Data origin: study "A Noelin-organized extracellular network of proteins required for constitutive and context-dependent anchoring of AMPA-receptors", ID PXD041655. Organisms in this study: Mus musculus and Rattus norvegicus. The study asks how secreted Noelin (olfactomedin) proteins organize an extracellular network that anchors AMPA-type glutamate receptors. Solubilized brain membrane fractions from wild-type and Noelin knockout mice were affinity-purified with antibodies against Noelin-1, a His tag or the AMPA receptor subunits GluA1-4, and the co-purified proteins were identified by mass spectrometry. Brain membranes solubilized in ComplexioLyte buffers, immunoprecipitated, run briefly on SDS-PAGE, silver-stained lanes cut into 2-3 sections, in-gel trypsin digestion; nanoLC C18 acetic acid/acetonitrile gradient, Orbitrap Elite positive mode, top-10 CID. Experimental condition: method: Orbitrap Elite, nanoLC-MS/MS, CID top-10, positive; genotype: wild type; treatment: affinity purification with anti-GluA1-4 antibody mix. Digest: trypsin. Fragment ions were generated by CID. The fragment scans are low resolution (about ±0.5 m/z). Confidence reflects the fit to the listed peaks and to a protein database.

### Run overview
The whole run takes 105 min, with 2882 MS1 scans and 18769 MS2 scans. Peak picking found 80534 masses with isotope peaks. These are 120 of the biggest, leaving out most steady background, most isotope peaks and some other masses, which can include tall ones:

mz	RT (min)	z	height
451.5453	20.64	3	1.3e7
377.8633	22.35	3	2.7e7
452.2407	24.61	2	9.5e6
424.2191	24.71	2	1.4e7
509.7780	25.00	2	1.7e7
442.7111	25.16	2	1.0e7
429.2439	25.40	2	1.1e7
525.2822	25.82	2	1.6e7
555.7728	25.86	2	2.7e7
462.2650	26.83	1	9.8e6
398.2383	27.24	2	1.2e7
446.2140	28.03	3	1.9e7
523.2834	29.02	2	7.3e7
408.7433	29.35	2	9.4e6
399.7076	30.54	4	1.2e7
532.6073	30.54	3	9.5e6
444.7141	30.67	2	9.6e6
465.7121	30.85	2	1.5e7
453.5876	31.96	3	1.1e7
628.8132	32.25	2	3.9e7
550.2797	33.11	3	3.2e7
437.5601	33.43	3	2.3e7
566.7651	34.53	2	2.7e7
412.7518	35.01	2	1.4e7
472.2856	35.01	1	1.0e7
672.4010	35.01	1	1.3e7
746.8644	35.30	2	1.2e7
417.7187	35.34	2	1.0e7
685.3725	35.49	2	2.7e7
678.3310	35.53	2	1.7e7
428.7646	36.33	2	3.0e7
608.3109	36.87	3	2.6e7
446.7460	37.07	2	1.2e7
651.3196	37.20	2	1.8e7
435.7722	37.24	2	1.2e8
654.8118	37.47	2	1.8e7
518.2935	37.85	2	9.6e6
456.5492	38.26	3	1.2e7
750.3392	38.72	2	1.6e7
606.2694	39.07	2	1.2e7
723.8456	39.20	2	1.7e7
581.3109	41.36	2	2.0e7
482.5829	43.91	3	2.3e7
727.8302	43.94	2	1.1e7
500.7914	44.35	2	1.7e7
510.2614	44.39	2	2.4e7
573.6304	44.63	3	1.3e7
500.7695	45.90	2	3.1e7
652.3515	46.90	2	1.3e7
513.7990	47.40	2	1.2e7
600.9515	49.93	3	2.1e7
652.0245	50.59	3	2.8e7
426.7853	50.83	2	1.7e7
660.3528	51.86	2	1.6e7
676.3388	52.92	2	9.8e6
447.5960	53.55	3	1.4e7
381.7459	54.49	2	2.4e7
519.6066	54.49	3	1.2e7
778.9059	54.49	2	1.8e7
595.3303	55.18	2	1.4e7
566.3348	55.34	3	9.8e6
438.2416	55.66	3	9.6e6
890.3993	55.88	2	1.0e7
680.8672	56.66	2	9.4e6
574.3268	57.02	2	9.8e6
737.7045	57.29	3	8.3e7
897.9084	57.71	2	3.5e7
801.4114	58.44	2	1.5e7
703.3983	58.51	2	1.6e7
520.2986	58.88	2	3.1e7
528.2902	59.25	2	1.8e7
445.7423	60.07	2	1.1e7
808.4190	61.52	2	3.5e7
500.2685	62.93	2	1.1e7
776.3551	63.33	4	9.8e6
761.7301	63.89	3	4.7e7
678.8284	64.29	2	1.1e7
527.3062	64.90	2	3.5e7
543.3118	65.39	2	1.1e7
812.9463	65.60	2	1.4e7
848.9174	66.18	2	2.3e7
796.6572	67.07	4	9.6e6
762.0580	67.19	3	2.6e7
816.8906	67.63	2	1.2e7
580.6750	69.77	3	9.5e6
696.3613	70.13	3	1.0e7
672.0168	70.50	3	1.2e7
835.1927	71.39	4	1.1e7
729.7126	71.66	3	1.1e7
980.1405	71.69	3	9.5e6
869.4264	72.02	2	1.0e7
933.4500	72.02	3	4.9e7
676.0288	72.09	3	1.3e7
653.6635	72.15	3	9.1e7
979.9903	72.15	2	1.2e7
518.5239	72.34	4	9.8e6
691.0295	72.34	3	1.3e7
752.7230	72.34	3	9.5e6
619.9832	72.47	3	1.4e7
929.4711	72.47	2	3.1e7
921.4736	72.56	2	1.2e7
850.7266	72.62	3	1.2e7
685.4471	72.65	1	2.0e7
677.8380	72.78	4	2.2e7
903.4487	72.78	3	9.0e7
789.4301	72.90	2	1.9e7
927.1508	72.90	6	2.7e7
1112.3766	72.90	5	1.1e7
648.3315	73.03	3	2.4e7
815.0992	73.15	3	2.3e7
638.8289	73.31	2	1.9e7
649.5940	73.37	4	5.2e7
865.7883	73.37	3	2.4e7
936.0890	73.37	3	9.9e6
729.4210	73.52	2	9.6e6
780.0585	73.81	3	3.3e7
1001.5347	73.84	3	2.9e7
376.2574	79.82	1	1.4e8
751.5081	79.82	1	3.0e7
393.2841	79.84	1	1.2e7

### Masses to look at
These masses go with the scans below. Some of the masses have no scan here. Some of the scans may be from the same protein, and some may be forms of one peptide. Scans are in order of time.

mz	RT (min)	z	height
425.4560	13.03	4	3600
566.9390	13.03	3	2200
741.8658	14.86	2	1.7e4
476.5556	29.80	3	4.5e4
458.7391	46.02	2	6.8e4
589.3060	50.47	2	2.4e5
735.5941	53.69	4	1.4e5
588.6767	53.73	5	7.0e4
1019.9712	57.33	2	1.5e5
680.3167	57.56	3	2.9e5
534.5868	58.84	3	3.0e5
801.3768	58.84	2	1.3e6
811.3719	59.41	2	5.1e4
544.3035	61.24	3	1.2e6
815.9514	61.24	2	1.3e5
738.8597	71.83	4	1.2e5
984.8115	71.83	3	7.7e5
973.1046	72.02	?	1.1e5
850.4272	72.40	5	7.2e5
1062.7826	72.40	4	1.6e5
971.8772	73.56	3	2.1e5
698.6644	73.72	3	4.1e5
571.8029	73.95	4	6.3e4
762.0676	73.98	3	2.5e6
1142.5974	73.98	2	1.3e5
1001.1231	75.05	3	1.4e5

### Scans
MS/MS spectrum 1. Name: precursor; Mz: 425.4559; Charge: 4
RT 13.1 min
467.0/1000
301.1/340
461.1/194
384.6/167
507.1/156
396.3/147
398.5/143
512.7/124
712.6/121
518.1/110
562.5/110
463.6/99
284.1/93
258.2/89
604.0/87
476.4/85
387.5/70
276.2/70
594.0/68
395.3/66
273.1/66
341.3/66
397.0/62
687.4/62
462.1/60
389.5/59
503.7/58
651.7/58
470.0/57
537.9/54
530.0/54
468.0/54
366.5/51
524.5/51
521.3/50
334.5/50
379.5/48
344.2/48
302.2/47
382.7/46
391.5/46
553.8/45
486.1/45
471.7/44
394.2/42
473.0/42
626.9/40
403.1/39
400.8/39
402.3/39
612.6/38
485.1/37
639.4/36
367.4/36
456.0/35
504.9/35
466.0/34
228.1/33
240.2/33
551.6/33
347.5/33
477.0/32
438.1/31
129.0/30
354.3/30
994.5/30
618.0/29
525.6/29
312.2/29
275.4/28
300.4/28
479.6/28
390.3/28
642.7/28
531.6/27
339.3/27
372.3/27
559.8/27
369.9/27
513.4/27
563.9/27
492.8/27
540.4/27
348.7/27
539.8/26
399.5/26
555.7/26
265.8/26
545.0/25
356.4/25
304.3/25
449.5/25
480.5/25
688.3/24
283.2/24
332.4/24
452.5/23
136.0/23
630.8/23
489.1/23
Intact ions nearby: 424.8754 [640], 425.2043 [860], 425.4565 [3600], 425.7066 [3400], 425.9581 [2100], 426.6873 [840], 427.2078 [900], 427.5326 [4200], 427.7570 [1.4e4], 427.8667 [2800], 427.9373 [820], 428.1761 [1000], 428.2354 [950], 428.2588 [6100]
Candidate: YHPDKNKEPNAEEK
Confidence in the match: 0.99
Matched peaks: 258.2 -> y2-H2O+; 276.2 -> y2+; 301.1 -> b2+; 396.3 -> y10+++; 461.1 -> y12-H2O+++; 467.0 -> y12+++; 476.4 -> y4+; 513.4 -> b4+; 687.4 -> y6+; 688.3 -> y6+ iso1; 712.6 -> b12++

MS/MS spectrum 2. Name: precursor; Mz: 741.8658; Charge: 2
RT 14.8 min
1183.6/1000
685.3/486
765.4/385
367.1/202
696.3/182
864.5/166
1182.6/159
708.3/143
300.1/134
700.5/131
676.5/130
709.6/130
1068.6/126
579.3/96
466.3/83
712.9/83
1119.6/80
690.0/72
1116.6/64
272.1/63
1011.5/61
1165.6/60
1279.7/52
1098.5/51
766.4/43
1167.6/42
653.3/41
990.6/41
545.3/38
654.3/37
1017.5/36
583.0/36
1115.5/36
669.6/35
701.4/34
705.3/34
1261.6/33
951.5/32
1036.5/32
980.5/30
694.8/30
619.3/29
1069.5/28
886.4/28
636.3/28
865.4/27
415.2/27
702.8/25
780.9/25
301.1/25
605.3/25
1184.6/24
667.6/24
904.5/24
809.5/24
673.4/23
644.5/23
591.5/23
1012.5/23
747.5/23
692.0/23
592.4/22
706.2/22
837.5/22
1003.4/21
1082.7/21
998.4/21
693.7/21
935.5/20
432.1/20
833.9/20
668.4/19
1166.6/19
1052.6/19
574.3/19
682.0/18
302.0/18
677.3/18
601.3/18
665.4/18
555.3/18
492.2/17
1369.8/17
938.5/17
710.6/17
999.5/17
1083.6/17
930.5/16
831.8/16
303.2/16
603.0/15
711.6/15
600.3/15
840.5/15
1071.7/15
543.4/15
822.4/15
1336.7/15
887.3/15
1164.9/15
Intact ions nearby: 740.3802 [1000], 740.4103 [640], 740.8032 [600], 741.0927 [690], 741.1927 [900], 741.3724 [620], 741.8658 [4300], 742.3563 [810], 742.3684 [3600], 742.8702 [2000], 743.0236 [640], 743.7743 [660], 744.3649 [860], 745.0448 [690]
Candidate: IWN[+0.9840]GM[+15.9949]VGELVYGK
Confidence in the match: 0.99
Matched peaks: 272.1 -> a2+; 300.1 -> b2+; 367.1 -> y3+; 415.2 -> b3+; 466.3 -> y4+; 579.3 -> y5+; 619.3 -> b5+; 676.5 -> y12-H2O++; 685.3 -> y12++; 708.3 -> y6+; 765.4 -> y7+; 766.4 -> y7+ iso1; 864.5 -> y8+; 865.4 -> y8+ iso1; 886.4 -> b8-H2O+; 904.5 -> b8+; 1011.5 -> y9+; 1012.5 -> y9+ iso1; 1017.5 -> b9+; 1068.6 -> y10+; 1069.5 -> y10+ iso1; 1098.5 -> b10-H2O+; 1116.6 -> b10+; 1165.6 -> y11-H2O+; 1183.6 -> y11+; 1184.6 -> y11+ iso1; 1261.6 -> b11-H2O+; 1279.7 -> b11+

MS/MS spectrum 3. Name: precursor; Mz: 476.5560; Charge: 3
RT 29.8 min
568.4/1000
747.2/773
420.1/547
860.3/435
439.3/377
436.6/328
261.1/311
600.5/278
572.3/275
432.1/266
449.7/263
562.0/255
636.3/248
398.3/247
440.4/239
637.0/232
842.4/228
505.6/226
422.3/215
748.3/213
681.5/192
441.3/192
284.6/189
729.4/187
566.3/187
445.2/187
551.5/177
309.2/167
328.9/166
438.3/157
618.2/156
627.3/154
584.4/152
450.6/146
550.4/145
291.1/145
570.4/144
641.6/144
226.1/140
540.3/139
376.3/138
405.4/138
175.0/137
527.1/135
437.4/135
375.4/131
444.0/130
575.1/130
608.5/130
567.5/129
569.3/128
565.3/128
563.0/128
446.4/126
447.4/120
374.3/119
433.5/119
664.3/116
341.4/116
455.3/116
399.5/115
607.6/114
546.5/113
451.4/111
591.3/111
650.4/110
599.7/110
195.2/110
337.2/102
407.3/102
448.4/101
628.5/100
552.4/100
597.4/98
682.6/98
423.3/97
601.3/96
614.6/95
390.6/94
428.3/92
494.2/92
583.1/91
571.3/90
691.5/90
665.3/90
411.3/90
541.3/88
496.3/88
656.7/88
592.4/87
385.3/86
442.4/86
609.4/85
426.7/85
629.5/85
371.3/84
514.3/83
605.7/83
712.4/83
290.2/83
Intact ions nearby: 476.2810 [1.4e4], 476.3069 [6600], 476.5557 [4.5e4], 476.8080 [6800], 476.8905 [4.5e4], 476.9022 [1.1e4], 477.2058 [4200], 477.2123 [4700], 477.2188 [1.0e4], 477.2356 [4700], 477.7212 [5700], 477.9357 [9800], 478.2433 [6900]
Candidate: [+27.9949]-KGDEC[+57.0215]ELLGHNK
Confidence in the match: 0.80
Competing matches: K[+27.9949]GDEC[+57.0215]ELLGHNK, probability 0.05
Matched peaks (top candidate): 261.1 -> y2+; 341.4 -> y6++; 374.3 -> b6++; 398.3 -> y3+; 455.3 -> y4+; 550.4 -> y9++ or y5-H2O+; 568.4 -> y5+; 569.3 -> y5+ iso1; 584.4 -> b10++; 618.2 -> b5+; 636.3 -> y11++; 681.5 -> y6+; 682.6 -> y6+ iso1; 747.2 -> b6+; 748.3 -> b6+ iso1; 860.3 -> b7+

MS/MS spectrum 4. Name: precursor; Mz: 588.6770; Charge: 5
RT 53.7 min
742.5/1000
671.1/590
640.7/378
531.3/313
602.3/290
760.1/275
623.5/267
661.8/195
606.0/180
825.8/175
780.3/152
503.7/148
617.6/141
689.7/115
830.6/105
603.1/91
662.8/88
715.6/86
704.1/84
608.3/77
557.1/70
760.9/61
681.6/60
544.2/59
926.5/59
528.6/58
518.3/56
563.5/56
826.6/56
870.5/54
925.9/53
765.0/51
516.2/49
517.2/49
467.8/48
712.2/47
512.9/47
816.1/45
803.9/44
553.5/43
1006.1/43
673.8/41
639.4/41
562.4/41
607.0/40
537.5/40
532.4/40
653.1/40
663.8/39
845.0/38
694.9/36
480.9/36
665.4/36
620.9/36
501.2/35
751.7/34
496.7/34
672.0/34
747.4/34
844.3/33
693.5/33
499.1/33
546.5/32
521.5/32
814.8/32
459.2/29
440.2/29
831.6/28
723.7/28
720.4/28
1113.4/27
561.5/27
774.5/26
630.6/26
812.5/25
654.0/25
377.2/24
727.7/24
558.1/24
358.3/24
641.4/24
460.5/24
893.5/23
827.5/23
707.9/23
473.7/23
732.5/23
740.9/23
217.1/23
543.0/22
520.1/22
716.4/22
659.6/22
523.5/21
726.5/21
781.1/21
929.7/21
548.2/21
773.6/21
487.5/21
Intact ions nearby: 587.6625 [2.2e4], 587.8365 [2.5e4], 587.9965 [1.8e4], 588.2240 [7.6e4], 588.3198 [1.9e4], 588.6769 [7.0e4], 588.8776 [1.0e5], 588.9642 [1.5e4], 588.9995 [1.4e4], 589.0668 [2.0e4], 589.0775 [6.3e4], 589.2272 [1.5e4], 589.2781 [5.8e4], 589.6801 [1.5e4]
Candidate: KNHEMLEGNERYEGYC[+57.0215]VDLAAEIAK
Confidence in the match: 0.99
Matched peaks: 460.5 -> y4+; 531.3 -> y5+; 532.4 -> y5+ iso1; 602.3 -> y6+; 623.5 -> b5-NH3+; 640.7 -> b5+; 671.1 -> b16+++; 704.1 -> b17+++; 715.6 -> y7+; 716.4 -> y7+ iso1; 742.5 -> b18+++ or b12-H2O++; 780.3 -> b19+++; 830.6 -> y8+; 831.6 -> y8+ iso1; 929.7 -> y9+

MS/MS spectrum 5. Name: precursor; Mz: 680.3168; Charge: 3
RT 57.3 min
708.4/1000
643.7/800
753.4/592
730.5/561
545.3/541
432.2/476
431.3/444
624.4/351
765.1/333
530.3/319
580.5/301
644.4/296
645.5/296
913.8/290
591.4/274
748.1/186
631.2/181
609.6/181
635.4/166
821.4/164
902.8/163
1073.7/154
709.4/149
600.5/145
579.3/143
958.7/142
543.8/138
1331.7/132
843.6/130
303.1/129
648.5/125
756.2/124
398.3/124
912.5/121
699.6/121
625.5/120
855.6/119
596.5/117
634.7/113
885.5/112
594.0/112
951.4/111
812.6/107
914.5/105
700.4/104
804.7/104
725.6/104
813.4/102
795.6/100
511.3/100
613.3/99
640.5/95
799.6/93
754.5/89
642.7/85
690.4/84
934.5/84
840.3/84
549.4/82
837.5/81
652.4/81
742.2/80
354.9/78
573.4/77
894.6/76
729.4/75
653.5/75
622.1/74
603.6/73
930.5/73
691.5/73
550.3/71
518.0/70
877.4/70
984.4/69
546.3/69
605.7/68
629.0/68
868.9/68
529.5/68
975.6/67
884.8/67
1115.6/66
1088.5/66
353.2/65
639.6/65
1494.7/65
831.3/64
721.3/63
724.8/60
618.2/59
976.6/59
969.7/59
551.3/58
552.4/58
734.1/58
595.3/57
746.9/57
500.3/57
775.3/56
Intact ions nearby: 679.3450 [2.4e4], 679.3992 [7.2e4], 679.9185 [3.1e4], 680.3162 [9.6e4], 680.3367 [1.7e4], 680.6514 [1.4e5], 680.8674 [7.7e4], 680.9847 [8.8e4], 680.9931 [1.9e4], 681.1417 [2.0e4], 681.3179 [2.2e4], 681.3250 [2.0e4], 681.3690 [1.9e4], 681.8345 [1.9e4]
Candidate: YAYLLESTM[+15.9949]NEYIEQR
Confidence in the match: 0.99
Matched peaks: 303.1 -> y2+; 354.9 -> y5++; 398.3 -> b3+; 432.2 -> y3+; 511.3 -> b4+; 545.3 -> y4+; 546.3 -> y4+ iso1; 591.4 -> y9-H2O++; 600.5 -> y9++; 624.4 -> b5+; 625.5 -> b5+ iso1; 643.7 -> y10++; 690.4 -> y5-H2O+; 708.4 -> y5+; 709.4 -> y5+ iso1; 748.1 -> b12++; 753.4 -> b6+; 754.5 -> b6+ iso1; 765.1 -> y12++; 804.7 -> b13++; 821.4 -> y13++; 837.5 -> y6+; 840.3 -> b7+; 868.9 -> b14++; 902.8 -> y14++; 951.4 -> y7+; 1088.5 -> b9+; 1331.7 -> b11+; 1494.7 -> b12+

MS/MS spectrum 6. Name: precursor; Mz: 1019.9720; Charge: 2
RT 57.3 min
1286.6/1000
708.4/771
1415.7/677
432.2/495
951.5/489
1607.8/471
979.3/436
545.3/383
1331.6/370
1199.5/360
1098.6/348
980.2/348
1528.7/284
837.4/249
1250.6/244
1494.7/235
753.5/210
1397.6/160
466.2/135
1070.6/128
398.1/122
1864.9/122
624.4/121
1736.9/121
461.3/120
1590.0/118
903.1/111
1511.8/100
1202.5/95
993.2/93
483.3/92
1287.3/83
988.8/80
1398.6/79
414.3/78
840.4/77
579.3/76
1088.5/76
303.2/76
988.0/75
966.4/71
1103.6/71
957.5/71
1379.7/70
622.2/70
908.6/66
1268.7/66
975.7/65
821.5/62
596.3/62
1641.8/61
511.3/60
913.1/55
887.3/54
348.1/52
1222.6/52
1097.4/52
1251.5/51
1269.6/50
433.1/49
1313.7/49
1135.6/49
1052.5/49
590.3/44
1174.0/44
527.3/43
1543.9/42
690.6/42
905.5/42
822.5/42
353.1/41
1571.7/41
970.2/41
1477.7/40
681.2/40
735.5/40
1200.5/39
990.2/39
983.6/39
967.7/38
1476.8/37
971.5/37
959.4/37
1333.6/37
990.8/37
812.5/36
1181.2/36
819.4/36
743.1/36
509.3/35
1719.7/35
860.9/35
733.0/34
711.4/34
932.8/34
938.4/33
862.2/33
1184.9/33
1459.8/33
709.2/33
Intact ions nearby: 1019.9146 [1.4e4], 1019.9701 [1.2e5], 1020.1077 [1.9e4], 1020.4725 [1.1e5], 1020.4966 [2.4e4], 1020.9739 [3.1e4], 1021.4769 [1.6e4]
The same neutral mass as scan 5, in a different charge state and at about the same time. Shared peaks include scan 5's y2+, y3+, y4+, y5+, y6+, y7+, y13++ and y14++.
Candidate: YAYLLESTM[+15.9949]NEYIEQR
Confidence in the match: 0.99
Matched peaks: 303.2 -> y2+; 398.1 -> b3+; 414.3 -> y3-H2O+; 432.2 -> y3+; 433.1 -> y3+ iso1; 483.3 -> a4+; 511.3 -> b4+; 527.3 -> y4-H2O+; 545.3 -> y4+; 596.3 -> a5+; 624.4 -> b5+; 708.4 -> y5+; 709.2 -> y5+ iso1; 735.5 -> b6-H2O+; 753.5 -> b6+; 812.5 -> a7+; 819.4 -> y6-H2O+; 821.5 -> y13++; 837.4 -> y6+; 840.4 -> b7+; 903.1 -> y14++; 938.4 -> y15++; 951.5 -> y7+; 1070.6 -> b9-H2O+; 1088.5 -> b9+; 1098.6 -> y8+; 1199.5 -> y9+; 1200.5 -> y9+ iso1; 1202.5 -> b10+; 1268.7 -> y10-H2O+; 1286.6 -> y10+; 1313.7 -> b11-H2O+; 1331.6 -> b11+; 1397.6 -> y11-H2O+; 1415.7 -> y11+; 1476.8 -> b12-H2O+; 1477.7 -> b12-NH3+; 1494.7 -> b12+; 1511.8 -> y12-NH3+; 1528.7 -> y12+; 1607.8 -> b13+; 1641.8 -> y13+; 1719.7 -> b14-NH3+; 1736.9 -> b14+; 1864.9 -> b15+

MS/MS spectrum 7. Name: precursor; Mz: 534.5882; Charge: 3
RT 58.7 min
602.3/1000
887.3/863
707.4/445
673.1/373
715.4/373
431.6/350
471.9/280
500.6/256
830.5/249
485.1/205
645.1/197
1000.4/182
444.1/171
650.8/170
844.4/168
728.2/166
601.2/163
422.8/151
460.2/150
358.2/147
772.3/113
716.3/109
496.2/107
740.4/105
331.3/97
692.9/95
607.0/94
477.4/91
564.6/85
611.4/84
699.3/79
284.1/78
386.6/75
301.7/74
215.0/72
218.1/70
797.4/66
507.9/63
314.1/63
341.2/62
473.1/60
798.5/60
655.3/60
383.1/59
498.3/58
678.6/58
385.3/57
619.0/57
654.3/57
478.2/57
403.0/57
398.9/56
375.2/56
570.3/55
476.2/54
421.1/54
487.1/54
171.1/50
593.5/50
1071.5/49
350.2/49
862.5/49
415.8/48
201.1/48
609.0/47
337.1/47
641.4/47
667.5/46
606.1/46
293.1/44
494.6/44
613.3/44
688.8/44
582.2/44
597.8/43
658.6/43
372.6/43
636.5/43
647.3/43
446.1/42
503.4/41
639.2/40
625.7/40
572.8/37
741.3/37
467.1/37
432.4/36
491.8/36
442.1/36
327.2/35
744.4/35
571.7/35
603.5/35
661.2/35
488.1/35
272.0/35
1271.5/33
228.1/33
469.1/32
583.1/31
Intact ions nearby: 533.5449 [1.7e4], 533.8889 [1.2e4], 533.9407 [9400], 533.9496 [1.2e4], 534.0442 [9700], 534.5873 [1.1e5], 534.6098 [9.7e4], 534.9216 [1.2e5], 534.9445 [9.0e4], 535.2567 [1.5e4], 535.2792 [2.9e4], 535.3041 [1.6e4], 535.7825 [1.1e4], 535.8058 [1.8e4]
Compared with scan 4, this peptide measures about 1337.61 Da lighter. Recurring here: that scan's y4+, y6+, y7+ and y8+.
Candidate: YEGYC[+57.0215]VDLAAEIAK
Confidence in the match: 0.99
Matched peaks: 201.1 -> y2-NH3+; 218.1 -> y2+; 293.1 -> b2+; 331.3 -> y3+; 350.2 -> b3+; 358.2 -> y7++; 415.8 -> y8++; 444.1 -> b7++; 460.2 -> y4+; 485.1 -> a4+; 500.6 -> b8++; 571.7 -> b10++; 602.3 -> y6+; 603.5 -> y6+ iso1; 673.1 -> b5+; 692.9 -> b12++; 715.4 -> y7+; 716.3 -> y7+ iso1; 728.2 -> b13++; 772.3 -> b6+; 830.5 -> y8+; 887.3 -> b7+; 1000.4 -> b8+; 1271.5 -> b11+

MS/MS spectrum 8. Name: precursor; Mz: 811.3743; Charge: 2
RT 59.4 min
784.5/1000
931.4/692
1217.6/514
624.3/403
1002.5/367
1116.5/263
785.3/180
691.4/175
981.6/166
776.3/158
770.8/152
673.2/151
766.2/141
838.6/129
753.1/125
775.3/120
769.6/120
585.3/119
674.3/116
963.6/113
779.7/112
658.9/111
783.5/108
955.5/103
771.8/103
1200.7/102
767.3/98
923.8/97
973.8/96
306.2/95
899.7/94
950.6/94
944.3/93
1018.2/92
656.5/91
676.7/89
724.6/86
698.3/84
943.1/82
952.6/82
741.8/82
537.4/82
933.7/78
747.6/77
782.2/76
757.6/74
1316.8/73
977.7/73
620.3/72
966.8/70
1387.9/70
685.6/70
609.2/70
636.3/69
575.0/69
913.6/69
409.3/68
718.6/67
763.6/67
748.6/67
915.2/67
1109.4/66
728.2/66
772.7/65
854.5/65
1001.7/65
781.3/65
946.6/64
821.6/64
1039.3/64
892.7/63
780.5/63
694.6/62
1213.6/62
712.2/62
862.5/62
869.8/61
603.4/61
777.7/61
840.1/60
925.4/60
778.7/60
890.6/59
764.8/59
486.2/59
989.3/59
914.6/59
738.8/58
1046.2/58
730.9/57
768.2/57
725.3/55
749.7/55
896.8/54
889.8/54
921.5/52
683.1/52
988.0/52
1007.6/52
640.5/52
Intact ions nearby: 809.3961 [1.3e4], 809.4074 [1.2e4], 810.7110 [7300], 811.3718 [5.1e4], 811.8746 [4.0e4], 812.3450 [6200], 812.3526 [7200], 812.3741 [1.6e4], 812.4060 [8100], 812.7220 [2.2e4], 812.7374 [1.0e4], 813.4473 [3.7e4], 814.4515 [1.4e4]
Candidate: SFAVTNAFC[+57.0215]SQFSR
Confidence in the match: 0.99
Matched peaks: 306.2 -> b3+; 409.3 -> y3+; 537.4 -> y4+; 603.4 -> b6-NH3+; 620.3 -> b6+; 624.3 -> y5+; 658.9 -> y11++; 691.4 -> b7+; 784.5 -> y6+; 785.3 -> y6+ iso1; 838.6 -> b8+; 931.4 -> y7+; 1002.5 -> y8+; 1116.5 -> y9+; 1213.6 -> b11+; 1217.6 -> y10+; 1316.8 -> y11+

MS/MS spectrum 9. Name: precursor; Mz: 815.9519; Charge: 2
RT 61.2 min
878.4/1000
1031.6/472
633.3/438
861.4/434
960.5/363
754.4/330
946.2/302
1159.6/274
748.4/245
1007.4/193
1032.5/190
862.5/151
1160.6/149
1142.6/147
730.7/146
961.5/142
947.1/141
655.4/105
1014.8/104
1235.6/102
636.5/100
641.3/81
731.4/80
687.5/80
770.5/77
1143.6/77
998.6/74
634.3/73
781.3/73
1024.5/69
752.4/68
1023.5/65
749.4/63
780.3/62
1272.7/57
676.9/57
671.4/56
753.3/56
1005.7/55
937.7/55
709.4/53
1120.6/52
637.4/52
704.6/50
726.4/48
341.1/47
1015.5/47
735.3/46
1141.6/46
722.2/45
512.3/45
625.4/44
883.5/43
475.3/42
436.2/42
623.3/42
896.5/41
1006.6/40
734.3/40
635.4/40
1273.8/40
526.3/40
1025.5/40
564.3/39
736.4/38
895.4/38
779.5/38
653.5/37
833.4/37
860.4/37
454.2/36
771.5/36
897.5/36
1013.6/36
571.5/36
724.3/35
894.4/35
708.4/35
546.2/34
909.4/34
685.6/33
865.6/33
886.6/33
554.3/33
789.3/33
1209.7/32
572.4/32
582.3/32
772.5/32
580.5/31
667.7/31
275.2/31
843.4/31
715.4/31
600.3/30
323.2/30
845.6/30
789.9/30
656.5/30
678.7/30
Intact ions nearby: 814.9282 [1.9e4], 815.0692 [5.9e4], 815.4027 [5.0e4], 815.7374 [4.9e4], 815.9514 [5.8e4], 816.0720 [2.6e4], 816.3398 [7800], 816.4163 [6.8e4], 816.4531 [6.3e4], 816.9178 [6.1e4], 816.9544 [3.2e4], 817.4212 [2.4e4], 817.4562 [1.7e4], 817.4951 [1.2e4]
Candidate: GLSTLQAVLDSAAEKK
Confidence in the match: 0.99
Matched peaks: 275.2 -> y2+; 341.1 -> b4-H2O+; 454.2 -> b5-H2O+; 475.3 -> y4+; 546.2 -> y5+; 582.3 -> b6-H2O+; 600.3 -> b6+; 633.3 -> y6+; 634.3 -> y6+ iso1; 671.4 -> b7+; 730.7 -> y14++; 748.4 -> y7+; 749.4 -> y7+ iso1; 752.4 -> b8-H2O+; 770.5 -> b8+; 771.5 -> b8+ iso1; 843.4 -> y8-H2O+; 861.4 -> y8+; 862.5 -> y8+ iso1; 865.6 -> b9-H2O+; 883.5 -> b9+; 960.5 -> y9+; 961.5 -> y9+ iso1; 998.6 -> b10+; 1013.6 -> y10-H2O+; 1031.6 -> y10+; 1032.5 -> y10+ iso1; 1141.6 -> y11-H2O+; 1142.6 -> y11-NH3+; 1143.6 -> y11-NH3+ iso1; 1159.6 -> y11+; 1160.6 -> y11+ iso1; 1209.7 -> b13-H2O+; 1272.7 -> y12+; 1273.8 -> y12+ iso1

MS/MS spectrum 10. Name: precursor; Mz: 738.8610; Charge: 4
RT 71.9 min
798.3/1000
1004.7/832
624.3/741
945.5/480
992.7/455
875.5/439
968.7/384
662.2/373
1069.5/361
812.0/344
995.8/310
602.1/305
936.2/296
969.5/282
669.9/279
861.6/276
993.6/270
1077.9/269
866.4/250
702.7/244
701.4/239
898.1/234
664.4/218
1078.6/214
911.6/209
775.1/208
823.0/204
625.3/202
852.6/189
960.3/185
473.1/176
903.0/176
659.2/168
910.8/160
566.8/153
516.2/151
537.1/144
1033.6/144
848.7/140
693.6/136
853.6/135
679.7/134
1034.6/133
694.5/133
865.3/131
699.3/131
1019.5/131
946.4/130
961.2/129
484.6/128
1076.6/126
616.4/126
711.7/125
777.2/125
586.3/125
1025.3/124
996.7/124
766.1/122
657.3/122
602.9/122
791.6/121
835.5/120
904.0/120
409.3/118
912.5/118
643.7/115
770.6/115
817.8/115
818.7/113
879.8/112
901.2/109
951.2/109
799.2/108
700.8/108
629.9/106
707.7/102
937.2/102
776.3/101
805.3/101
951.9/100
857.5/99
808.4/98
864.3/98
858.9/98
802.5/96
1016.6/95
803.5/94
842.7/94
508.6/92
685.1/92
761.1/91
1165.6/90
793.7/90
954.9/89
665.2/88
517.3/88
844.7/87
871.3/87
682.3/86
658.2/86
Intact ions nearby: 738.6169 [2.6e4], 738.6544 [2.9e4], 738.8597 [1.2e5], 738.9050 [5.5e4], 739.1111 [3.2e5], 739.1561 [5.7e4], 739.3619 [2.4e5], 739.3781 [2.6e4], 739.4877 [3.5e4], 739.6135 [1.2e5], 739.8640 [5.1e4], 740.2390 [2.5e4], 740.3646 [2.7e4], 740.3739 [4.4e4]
Candidate: LTPHIDNLEVANSFAVTNAFC[+71.0371]SQFSR
Confidence in the match: 0.90
Matched peaks: 409.3 -> y3+; 624.3 -> y5+; 625.3 -> y5+ iso1; 775.1 -> y13++; 798.3 -> y6+; 799.2 -> y6+ iso1; 812.0 -> b15++; 861.6 -> b16++; 875.5 -> y15++; 945.5 -> y7+; 946.4 -> y7+ iso1; 1004.7 -> b19++; 1025.3 -> y18++; 1033.6 -> b9+

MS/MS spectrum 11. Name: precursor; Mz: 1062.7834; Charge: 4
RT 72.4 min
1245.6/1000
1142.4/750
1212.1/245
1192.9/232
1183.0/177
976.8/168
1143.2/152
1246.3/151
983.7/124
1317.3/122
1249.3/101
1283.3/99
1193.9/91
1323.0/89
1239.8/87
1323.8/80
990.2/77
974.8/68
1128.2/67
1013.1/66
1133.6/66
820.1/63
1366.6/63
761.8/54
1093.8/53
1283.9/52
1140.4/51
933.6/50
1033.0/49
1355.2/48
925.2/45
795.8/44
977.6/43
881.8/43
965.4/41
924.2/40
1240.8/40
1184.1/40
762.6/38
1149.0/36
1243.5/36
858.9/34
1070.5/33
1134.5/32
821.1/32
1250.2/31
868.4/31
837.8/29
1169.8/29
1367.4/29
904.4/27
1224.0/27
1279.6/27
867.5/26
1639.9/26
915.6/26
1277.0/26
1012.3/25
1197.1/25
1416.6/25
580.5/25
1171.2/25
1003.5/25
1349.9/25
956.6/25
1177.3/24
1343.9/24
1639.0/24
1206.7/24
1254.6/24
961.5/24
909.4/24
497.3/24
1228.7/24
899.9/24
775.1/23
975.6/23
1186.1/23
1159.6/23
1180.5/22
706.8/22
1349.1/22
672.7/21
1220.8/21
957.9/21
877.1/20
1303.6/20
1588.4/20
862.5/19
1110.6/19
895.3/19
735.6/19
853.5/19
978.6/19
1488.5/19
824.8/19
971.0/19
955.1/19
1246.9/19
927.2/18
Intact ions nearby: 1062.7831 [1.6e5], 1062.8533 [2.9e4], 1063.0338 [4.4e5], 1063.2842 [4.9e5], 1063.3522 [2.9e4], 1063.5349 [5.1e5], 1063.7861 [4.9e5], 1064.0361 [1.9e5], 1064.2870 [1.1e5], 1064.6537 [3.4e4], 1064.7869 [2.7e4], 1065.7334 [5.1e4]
Candidate: SVNTITSFC[+57.0215]GTLHVSFITPSFPTDGTHPFVIQMRPDLK
Confidence in the match: 0.90
Matched peaks: 976.8 -> y17++; 983.7 -> b18++; 1142.4 -> y20++; 1183.0 -> y31+++; 1192.9 -> y21++; 1228.7 -> y10-H2O+; 1245.6 -> y33+++; 1249.3 -> y22++; 1283.3 -> y34+++; 1323.0 -> y23++; 1639.0 -> y14+; 1639.9 -> y14+ iso1

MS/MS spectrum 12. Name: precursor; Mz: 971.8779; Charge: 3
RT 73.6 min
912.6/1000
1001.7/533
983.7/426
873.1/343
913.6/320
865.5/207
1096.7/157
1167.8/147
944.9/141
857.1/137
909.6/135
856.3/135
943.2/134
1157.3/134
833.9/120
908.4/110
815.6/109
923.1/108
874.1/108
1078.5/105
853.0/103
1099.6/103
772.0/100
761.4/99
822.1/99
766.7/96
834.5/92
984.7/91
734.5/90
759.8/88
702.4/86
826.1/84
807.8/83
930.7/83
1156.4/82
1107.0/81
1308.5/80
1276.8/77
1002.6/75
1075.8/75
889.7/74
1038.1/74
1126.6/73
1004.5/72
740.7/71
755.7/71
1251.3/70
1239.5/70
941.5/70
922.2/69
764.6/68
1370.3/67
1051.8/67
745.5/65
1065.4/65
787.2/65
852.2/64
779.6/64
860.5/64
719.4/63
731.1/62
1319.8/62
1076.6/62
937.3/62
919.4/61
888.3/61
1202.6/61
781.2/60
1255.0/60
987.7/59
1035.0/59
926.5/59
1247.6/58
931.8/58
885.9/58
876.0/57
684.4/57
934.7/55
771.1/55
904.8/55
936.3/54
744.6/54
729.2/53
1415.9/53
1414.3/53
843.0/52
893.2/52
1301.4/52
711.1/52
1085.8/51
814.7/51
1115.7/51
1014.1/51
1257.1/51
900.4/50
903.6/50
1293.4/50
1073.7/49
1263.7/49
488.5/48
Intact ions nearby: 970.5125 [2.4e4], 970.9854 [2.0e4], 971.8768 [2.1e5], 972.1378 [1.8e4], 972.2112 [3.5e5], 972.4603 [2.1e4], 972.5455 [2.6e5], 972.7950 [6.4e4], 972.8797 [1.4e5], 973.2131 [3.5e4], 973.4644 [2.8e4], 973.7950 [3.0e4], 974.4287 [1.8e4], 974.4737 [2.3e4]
Candidate: IWNGMVGELVYGKADIAIAPLTITLVR
Confidence in the match: 0.99
Matched peaks: 702.4 -> y6+; 759.8 -> b14++; 815.6 -> y7+; 834.5 -> y24+++; 908.4 -> y17++; 909.6 -> b17++; 912.6 -> y8+; 913.6 -> y8+ iso1; 983.7 -> y9+; 984.7 -> y9+ iso1; 1001.7 -> b19++; 1014.1 -> y19++; 1078.5 -> y20++; 1096.7 -> y10+; 1099.6 -> b10+; 1107.0 -> b21++ or y21++; 1167.8 -> y11+; 1319.8 -> b12+; 1370.3 -> b26++

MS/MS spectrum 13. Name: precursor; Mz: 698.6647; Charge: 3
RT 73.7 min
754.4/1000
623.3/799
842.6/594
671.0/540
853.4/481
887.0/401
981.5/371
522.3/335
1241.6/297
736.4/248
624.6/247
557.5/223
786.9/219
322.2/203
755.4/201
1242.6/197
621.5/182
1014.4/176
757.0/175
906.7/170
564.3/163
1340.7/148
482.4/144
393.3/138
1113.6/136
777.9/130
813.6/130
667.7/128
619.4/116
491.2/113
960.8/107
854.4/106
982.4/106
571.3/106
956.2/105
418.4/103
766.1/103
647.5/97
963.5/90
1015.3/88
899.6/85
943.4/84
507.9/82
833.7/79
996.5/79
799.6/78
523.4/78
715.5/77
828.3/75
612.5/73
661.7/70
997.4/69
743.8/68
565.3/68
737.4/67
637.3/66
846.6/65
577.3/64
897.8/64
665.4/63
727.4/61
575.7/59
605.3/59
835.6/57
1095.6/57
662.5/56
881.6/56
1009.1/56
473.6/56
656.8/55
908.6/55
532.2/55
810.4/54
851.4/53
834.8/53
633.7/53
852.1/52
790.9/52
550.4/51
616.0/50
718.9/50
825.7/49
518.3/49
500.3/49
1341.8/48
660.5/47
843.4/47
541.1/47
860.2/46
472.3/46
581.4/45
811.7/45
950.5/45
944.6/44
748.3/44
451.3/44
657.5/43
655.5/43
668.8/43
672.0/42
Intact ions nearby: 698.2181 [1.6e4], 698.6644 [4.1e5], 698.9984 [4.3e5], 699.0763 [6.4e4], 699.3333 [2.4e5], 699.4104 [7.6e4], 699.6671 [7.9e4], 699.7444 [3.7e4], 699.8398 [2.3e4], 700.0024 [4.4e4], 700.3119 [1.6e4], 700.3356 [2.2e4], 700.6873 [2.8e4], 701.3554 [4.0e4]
Candidate: YTS[+27.9949]ALTYDAVQVMTEAFR
Confidence in the match: 0.40
Competing matches: [+27.9949]-YTSALTYDAVQVMTEAFR, probability 0.25; YT[+27.9949]SALTYDAVQVMTEAFR, probability 0.20
Matched peaks (top candidate): 322.2 -> y2+; 393.3 -> y3+; 451.3 -> b4+; 491.2 -> y8++; 507.9 -> b9++; 522.3 -> y4+; 523.4 -> y4+ iso1; 557.5 -> b10++; 564.3 -> b5+; 565.3 -> b5+ iso1; 605.3 -> y5-H2O+; 621.5 -> b11++; 623.3 -> y5+; 665.4 -> b6+; 671.0 -> b12++; 715.5 -> y12++; 736.4 -> b13++ or y6-H2O+; 754.4 -> y6+; 755.4 -> y6+ iso1; 757.0 -> y13-H2O++; 766.1 -> y13++; 777.9 -> b14-H2O++; 786.9 -> b14++; 810.4 -> b7-H2O+; 813.6 -> y14-H2O++; 828.3 -> b7+; 842.6 -> b15-H2O++; 851.4 -> b15++; 853.4 -> y7+; 854.4 -> y7+ iso1; 887.0 -> b16++; 906.7 -> y16-H2O++; 943.4 -> b8+; 944.6 -> b8+ iso1; 960.8 -> b17++; 963.5 -> y8-H2O+; 981.5 -> y8+; 982.4 -> y8+ iso1; 996.5 -> b9-H2O+; 1014.4 -> b9+; 1015.3 -> b9+ iso1; 1095.6 -> b10-H2O+; 1113.6 -> b10+; 1241.6 -> b11+; 1242.6 -> b11+ iso1; 1340.7 -> b12+; 1341.8 -> b12+ iso1

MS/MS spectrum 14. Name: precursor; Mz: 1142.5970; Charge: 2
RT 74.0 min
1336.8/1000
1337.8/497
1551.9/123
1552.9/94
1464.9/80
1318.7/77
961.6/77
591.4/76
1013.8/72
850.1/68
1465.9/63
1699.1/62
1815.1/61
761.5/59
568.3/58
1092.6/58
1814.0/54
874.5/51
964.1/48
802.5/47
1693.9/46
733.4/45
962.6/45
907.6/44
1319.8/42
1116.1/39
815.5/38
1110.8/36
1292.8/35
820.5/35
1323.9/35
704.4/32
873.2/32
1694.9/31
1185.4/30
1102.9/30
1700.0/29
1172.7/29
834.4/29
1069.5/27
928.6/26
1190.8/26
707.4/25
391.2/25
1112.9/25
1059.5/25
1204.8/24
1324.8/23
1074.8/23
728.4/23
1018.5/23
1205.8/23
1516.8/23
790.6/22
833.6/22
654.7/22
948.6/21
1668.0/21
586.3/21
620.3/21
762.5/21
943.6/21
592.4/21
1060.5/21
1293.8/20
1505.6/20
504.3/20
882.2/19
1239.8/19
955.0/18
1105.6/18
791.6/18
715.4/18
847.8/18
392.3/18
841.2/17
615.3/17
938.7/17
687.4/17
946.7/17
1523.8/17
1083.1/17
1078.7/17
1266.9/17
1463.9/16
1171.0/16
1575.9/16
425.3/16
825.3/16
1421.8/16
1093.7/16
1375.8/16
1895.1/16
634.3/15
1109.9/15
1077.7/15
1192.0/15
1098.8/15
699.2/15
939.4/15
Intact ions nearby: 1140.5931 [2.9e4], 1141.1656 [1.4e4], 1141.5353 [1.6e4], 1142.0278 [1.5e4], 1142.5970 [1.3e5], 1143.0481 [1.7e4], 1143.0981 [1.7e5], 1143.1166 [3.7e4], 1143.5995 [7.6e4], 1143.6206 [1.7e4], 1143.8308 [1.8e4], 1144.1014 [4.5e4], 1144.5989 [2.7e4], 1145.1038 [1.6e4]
Candidate: EEVIDFSKPFMSLGISIMIK
Confidence in the match: 0.99
Matched peaks: 391.2 -> y3+; 568.3 -> b5-H2O+; 586.3 -> b5+; 591.4 -> y5+; 592.4 -> y5+ iso1; 704.4 -> y6+; 733.4 -> b6+; 761.5 -> y7+; 762.5 -> y7+ iso1; 802.5 -> b7-H2O+; 820.5 -> b7+; 850.1 -> y15++; 874.5 -> y8+; 907.6 -> y16++; 943.6 -> y9-H2O+; 948.6 -> b8+; 961.6 -> y9+; 962.6 -> y9+ iso1; 964.1 -> y17++; 1013.8 -> y18++; 1092.6 -> y10+; 1093.7 -> y10+ iso1; 1318.7 -> y12-H2O+; 1336.8 -> y12+; 1337.8 -> y12+ iso1; 1464.9 -> y13+; 1465.9 -> y13+ iso1; 1523.8 -> b13+; 1551.9 -> y14+; 1552.9 -> y14+ iso1; 1693.9 -> b15+; 1694.9 -> b15+ iso1; 1699.1 -> y15+; 1700.0 -> y15+ iso1; 1814.0 -> y16+; 1815.1 -> y16+ iso1

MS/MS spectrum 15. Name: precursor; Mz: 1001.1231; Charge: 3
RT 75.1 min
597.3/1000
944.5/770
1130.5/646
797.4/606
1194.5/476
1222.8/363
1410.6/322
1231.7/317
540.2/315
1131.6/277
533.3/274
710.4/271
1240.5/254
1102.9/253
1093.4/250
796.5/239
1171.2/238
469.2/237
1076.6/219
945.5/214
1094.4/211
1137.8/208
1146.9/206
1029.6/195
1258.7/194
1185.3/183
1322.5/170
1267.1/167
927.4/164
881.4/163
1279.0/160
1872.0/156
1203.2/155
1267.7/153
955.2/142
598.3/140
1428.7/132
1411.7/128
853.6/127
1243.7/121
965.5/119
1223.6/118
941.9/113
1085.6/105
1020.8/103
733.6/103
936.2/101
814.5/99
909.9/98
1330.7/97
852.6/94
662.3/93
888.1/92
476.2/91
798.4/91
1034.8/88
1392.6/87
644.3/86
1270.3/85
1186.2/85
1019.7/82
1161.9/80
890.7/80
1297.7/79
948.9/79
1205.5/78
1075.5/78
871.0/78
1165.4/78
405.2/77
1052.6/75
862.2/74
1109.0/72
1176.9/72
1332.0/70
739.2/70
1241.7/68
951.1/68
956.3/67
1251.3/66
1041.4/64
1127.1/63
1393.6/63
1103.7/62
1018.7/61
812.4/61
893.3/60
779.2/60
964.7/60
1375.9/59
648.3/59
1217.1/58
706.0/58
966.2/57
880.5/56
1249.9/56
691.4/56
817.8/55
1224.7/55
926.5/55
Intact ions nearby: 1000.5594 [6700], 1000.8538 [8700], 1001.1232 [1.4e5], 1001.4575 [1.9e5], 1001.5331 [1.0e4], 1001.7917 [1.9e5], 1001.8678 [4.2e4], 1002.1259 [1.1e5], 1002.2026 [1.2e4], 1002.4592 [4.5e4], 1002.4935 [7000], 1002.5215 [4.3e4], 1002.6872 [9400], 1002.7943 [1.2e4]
Candidate: ETQSSESTNEFGIFNSLWFSLGAFM[+15.9949]R
Confidence in the match: 0.99
Matched peaks: 469.2 -> y3+; 533.3 -> b5+; 540.2 -> y4+; 597.3 -> y5+; 598.3 -> y5+ iso1; 644.3 -> b6-H2O+; 662.3 -> b6+; 706.0 -> b13++; 710.4 -> y6+; 796.5 -> y13++; 797.4 -> y7+; 798.4 -> y7+ iso1; 871.0 -> b16-H2O++; 881.4 -> y15++; 926.5 -> y8-H2O+; 927.4 -> y8-NH3+ or b17-H2O++; 944.5 -> y8+; 945.5 -> y8+ iso1; 955.2 -> y16++; 1019.7 -> y17++; 1029.6 -> b18++; 1075.5 -> b10-H2O+; 1076.6 -> y18++; 1093.4 -> b10+; 1094.4 -> b10+ iso1; 1102.9 -> b19++; 1127.1 -> y19++; 1130.5 -> y9+; 1131.6 -> y9+ iso1; 1146.9 -> b20++; 1203.2 -> b21++; 1222.8 -> b22-H2O++; 1231.7 -> b22++; 1240.5 -> b11+; 1241.7 -> b11+ iso1; 1243.7 -> y10+; 1267.1 -> b23++; 1279.0 -> y22++; 1322.5 -> y23++; 1330.7 -> y11+; 1392.6 -> b13-H2O+; 1393.6 -> b13-H2O+ iso1; 1410.6 -> b13+; 1411.7 -> b13+ iso1; 1872.0 -> b17+

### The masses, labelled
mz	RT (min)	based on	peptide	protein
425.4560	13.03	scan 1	YHPDKNKEPNAEEK	Dnajb5
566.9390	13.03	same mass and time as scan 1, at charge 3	YHPDKNKEPNAEEK	Dnajb5
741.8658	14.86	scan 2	IWN[+0.9840]GM[+15.9949]VGELVYGK	Gria2 (or a close relative)
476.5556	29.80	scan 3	[+27.9949]-KGDEC[+57.0215]ELLGHNK (site uncertain)	Tufm
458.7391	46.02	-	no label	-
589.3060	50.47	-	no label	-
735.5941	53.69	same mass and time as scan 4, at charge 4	KNHEMLEGNERYEGYC[+57.0215]VDLAAEIAK	Gria2
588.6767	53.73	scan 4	KNHEMLEGNERYEGYC[+57.0215]VDLAAEIAK	Gria2
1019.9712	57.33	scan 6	YAYLLESTM[+15.9949]NEYIEQR	Gria2 (or a close relative)
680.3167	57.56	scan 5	YAYLLESTM[+15.9949]NEYIEQR	Gria2 (or a close relative)
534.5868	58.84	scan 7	YEGYC[+57.0215]VDLAAEIAK	Gria2
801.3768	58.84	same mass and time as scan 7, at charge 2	YEGYC[+57.0215]VDLAAEIAK	Gria2
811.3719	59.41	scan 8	SFAVTNAFC[+57.0215]SQFSR	Gria2
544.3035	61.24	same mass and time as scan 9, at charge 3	GLSTLQAVLDSAAEKK	Gria2
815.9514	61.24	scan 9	GLSTLQAVLDSAAEKK	Gria2
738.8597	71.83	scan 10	LTPHIDNLEVANSFAVTNAFC[+71.0371]SQFSR	Gria2
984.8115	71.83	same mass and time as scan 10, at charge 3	LTPHIDNLEVANSFAVTNAFC[+71.0371]SQFSR	Gria2
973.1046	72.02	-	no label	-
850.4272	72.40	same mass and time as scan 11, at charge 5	SVNTITSFC[+57.0215]GTLHVSFITPSFPTDGTHPFVIQMRPDLK	Gria2
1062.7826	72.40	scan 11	SVNTITSFC[+57.0215]GTLHVSFITPSFPTDGTHPFVIQMRPDLK	Gria2
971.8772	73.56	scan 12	IWNGMVGELVYGKADIAIAPLTITLVR	Gria2
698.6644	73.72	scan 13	YTS[+27.9949]ALTYDAVQVMTEAFR (site uncertain)	Gria2
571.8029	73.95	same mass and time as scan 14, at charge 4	EEVIDFSKPFMSLGISIMIK	Gria2 (or a close relative)
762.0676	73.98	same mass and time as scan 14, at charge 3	EEVIDFSKPFMSLGISIMIK	Gria2 (or a close relative)
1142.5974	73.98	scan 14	EEVIDFSKPFMSLGISIMIK	Gria2 (or a close relative)
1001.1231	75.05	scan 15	ETQSSESTNEFGIFNSLWFSLGAFM[+15.9949]R	a variant or close relative of Gria2

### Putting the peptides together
- Scans 2, 4, 5, 6, 7, 8, 9, 10, 11, 12, 13, 14 and 15: 12 peptides of Glutamate receptor 2 (Gria2, P23819) or of its close relatives.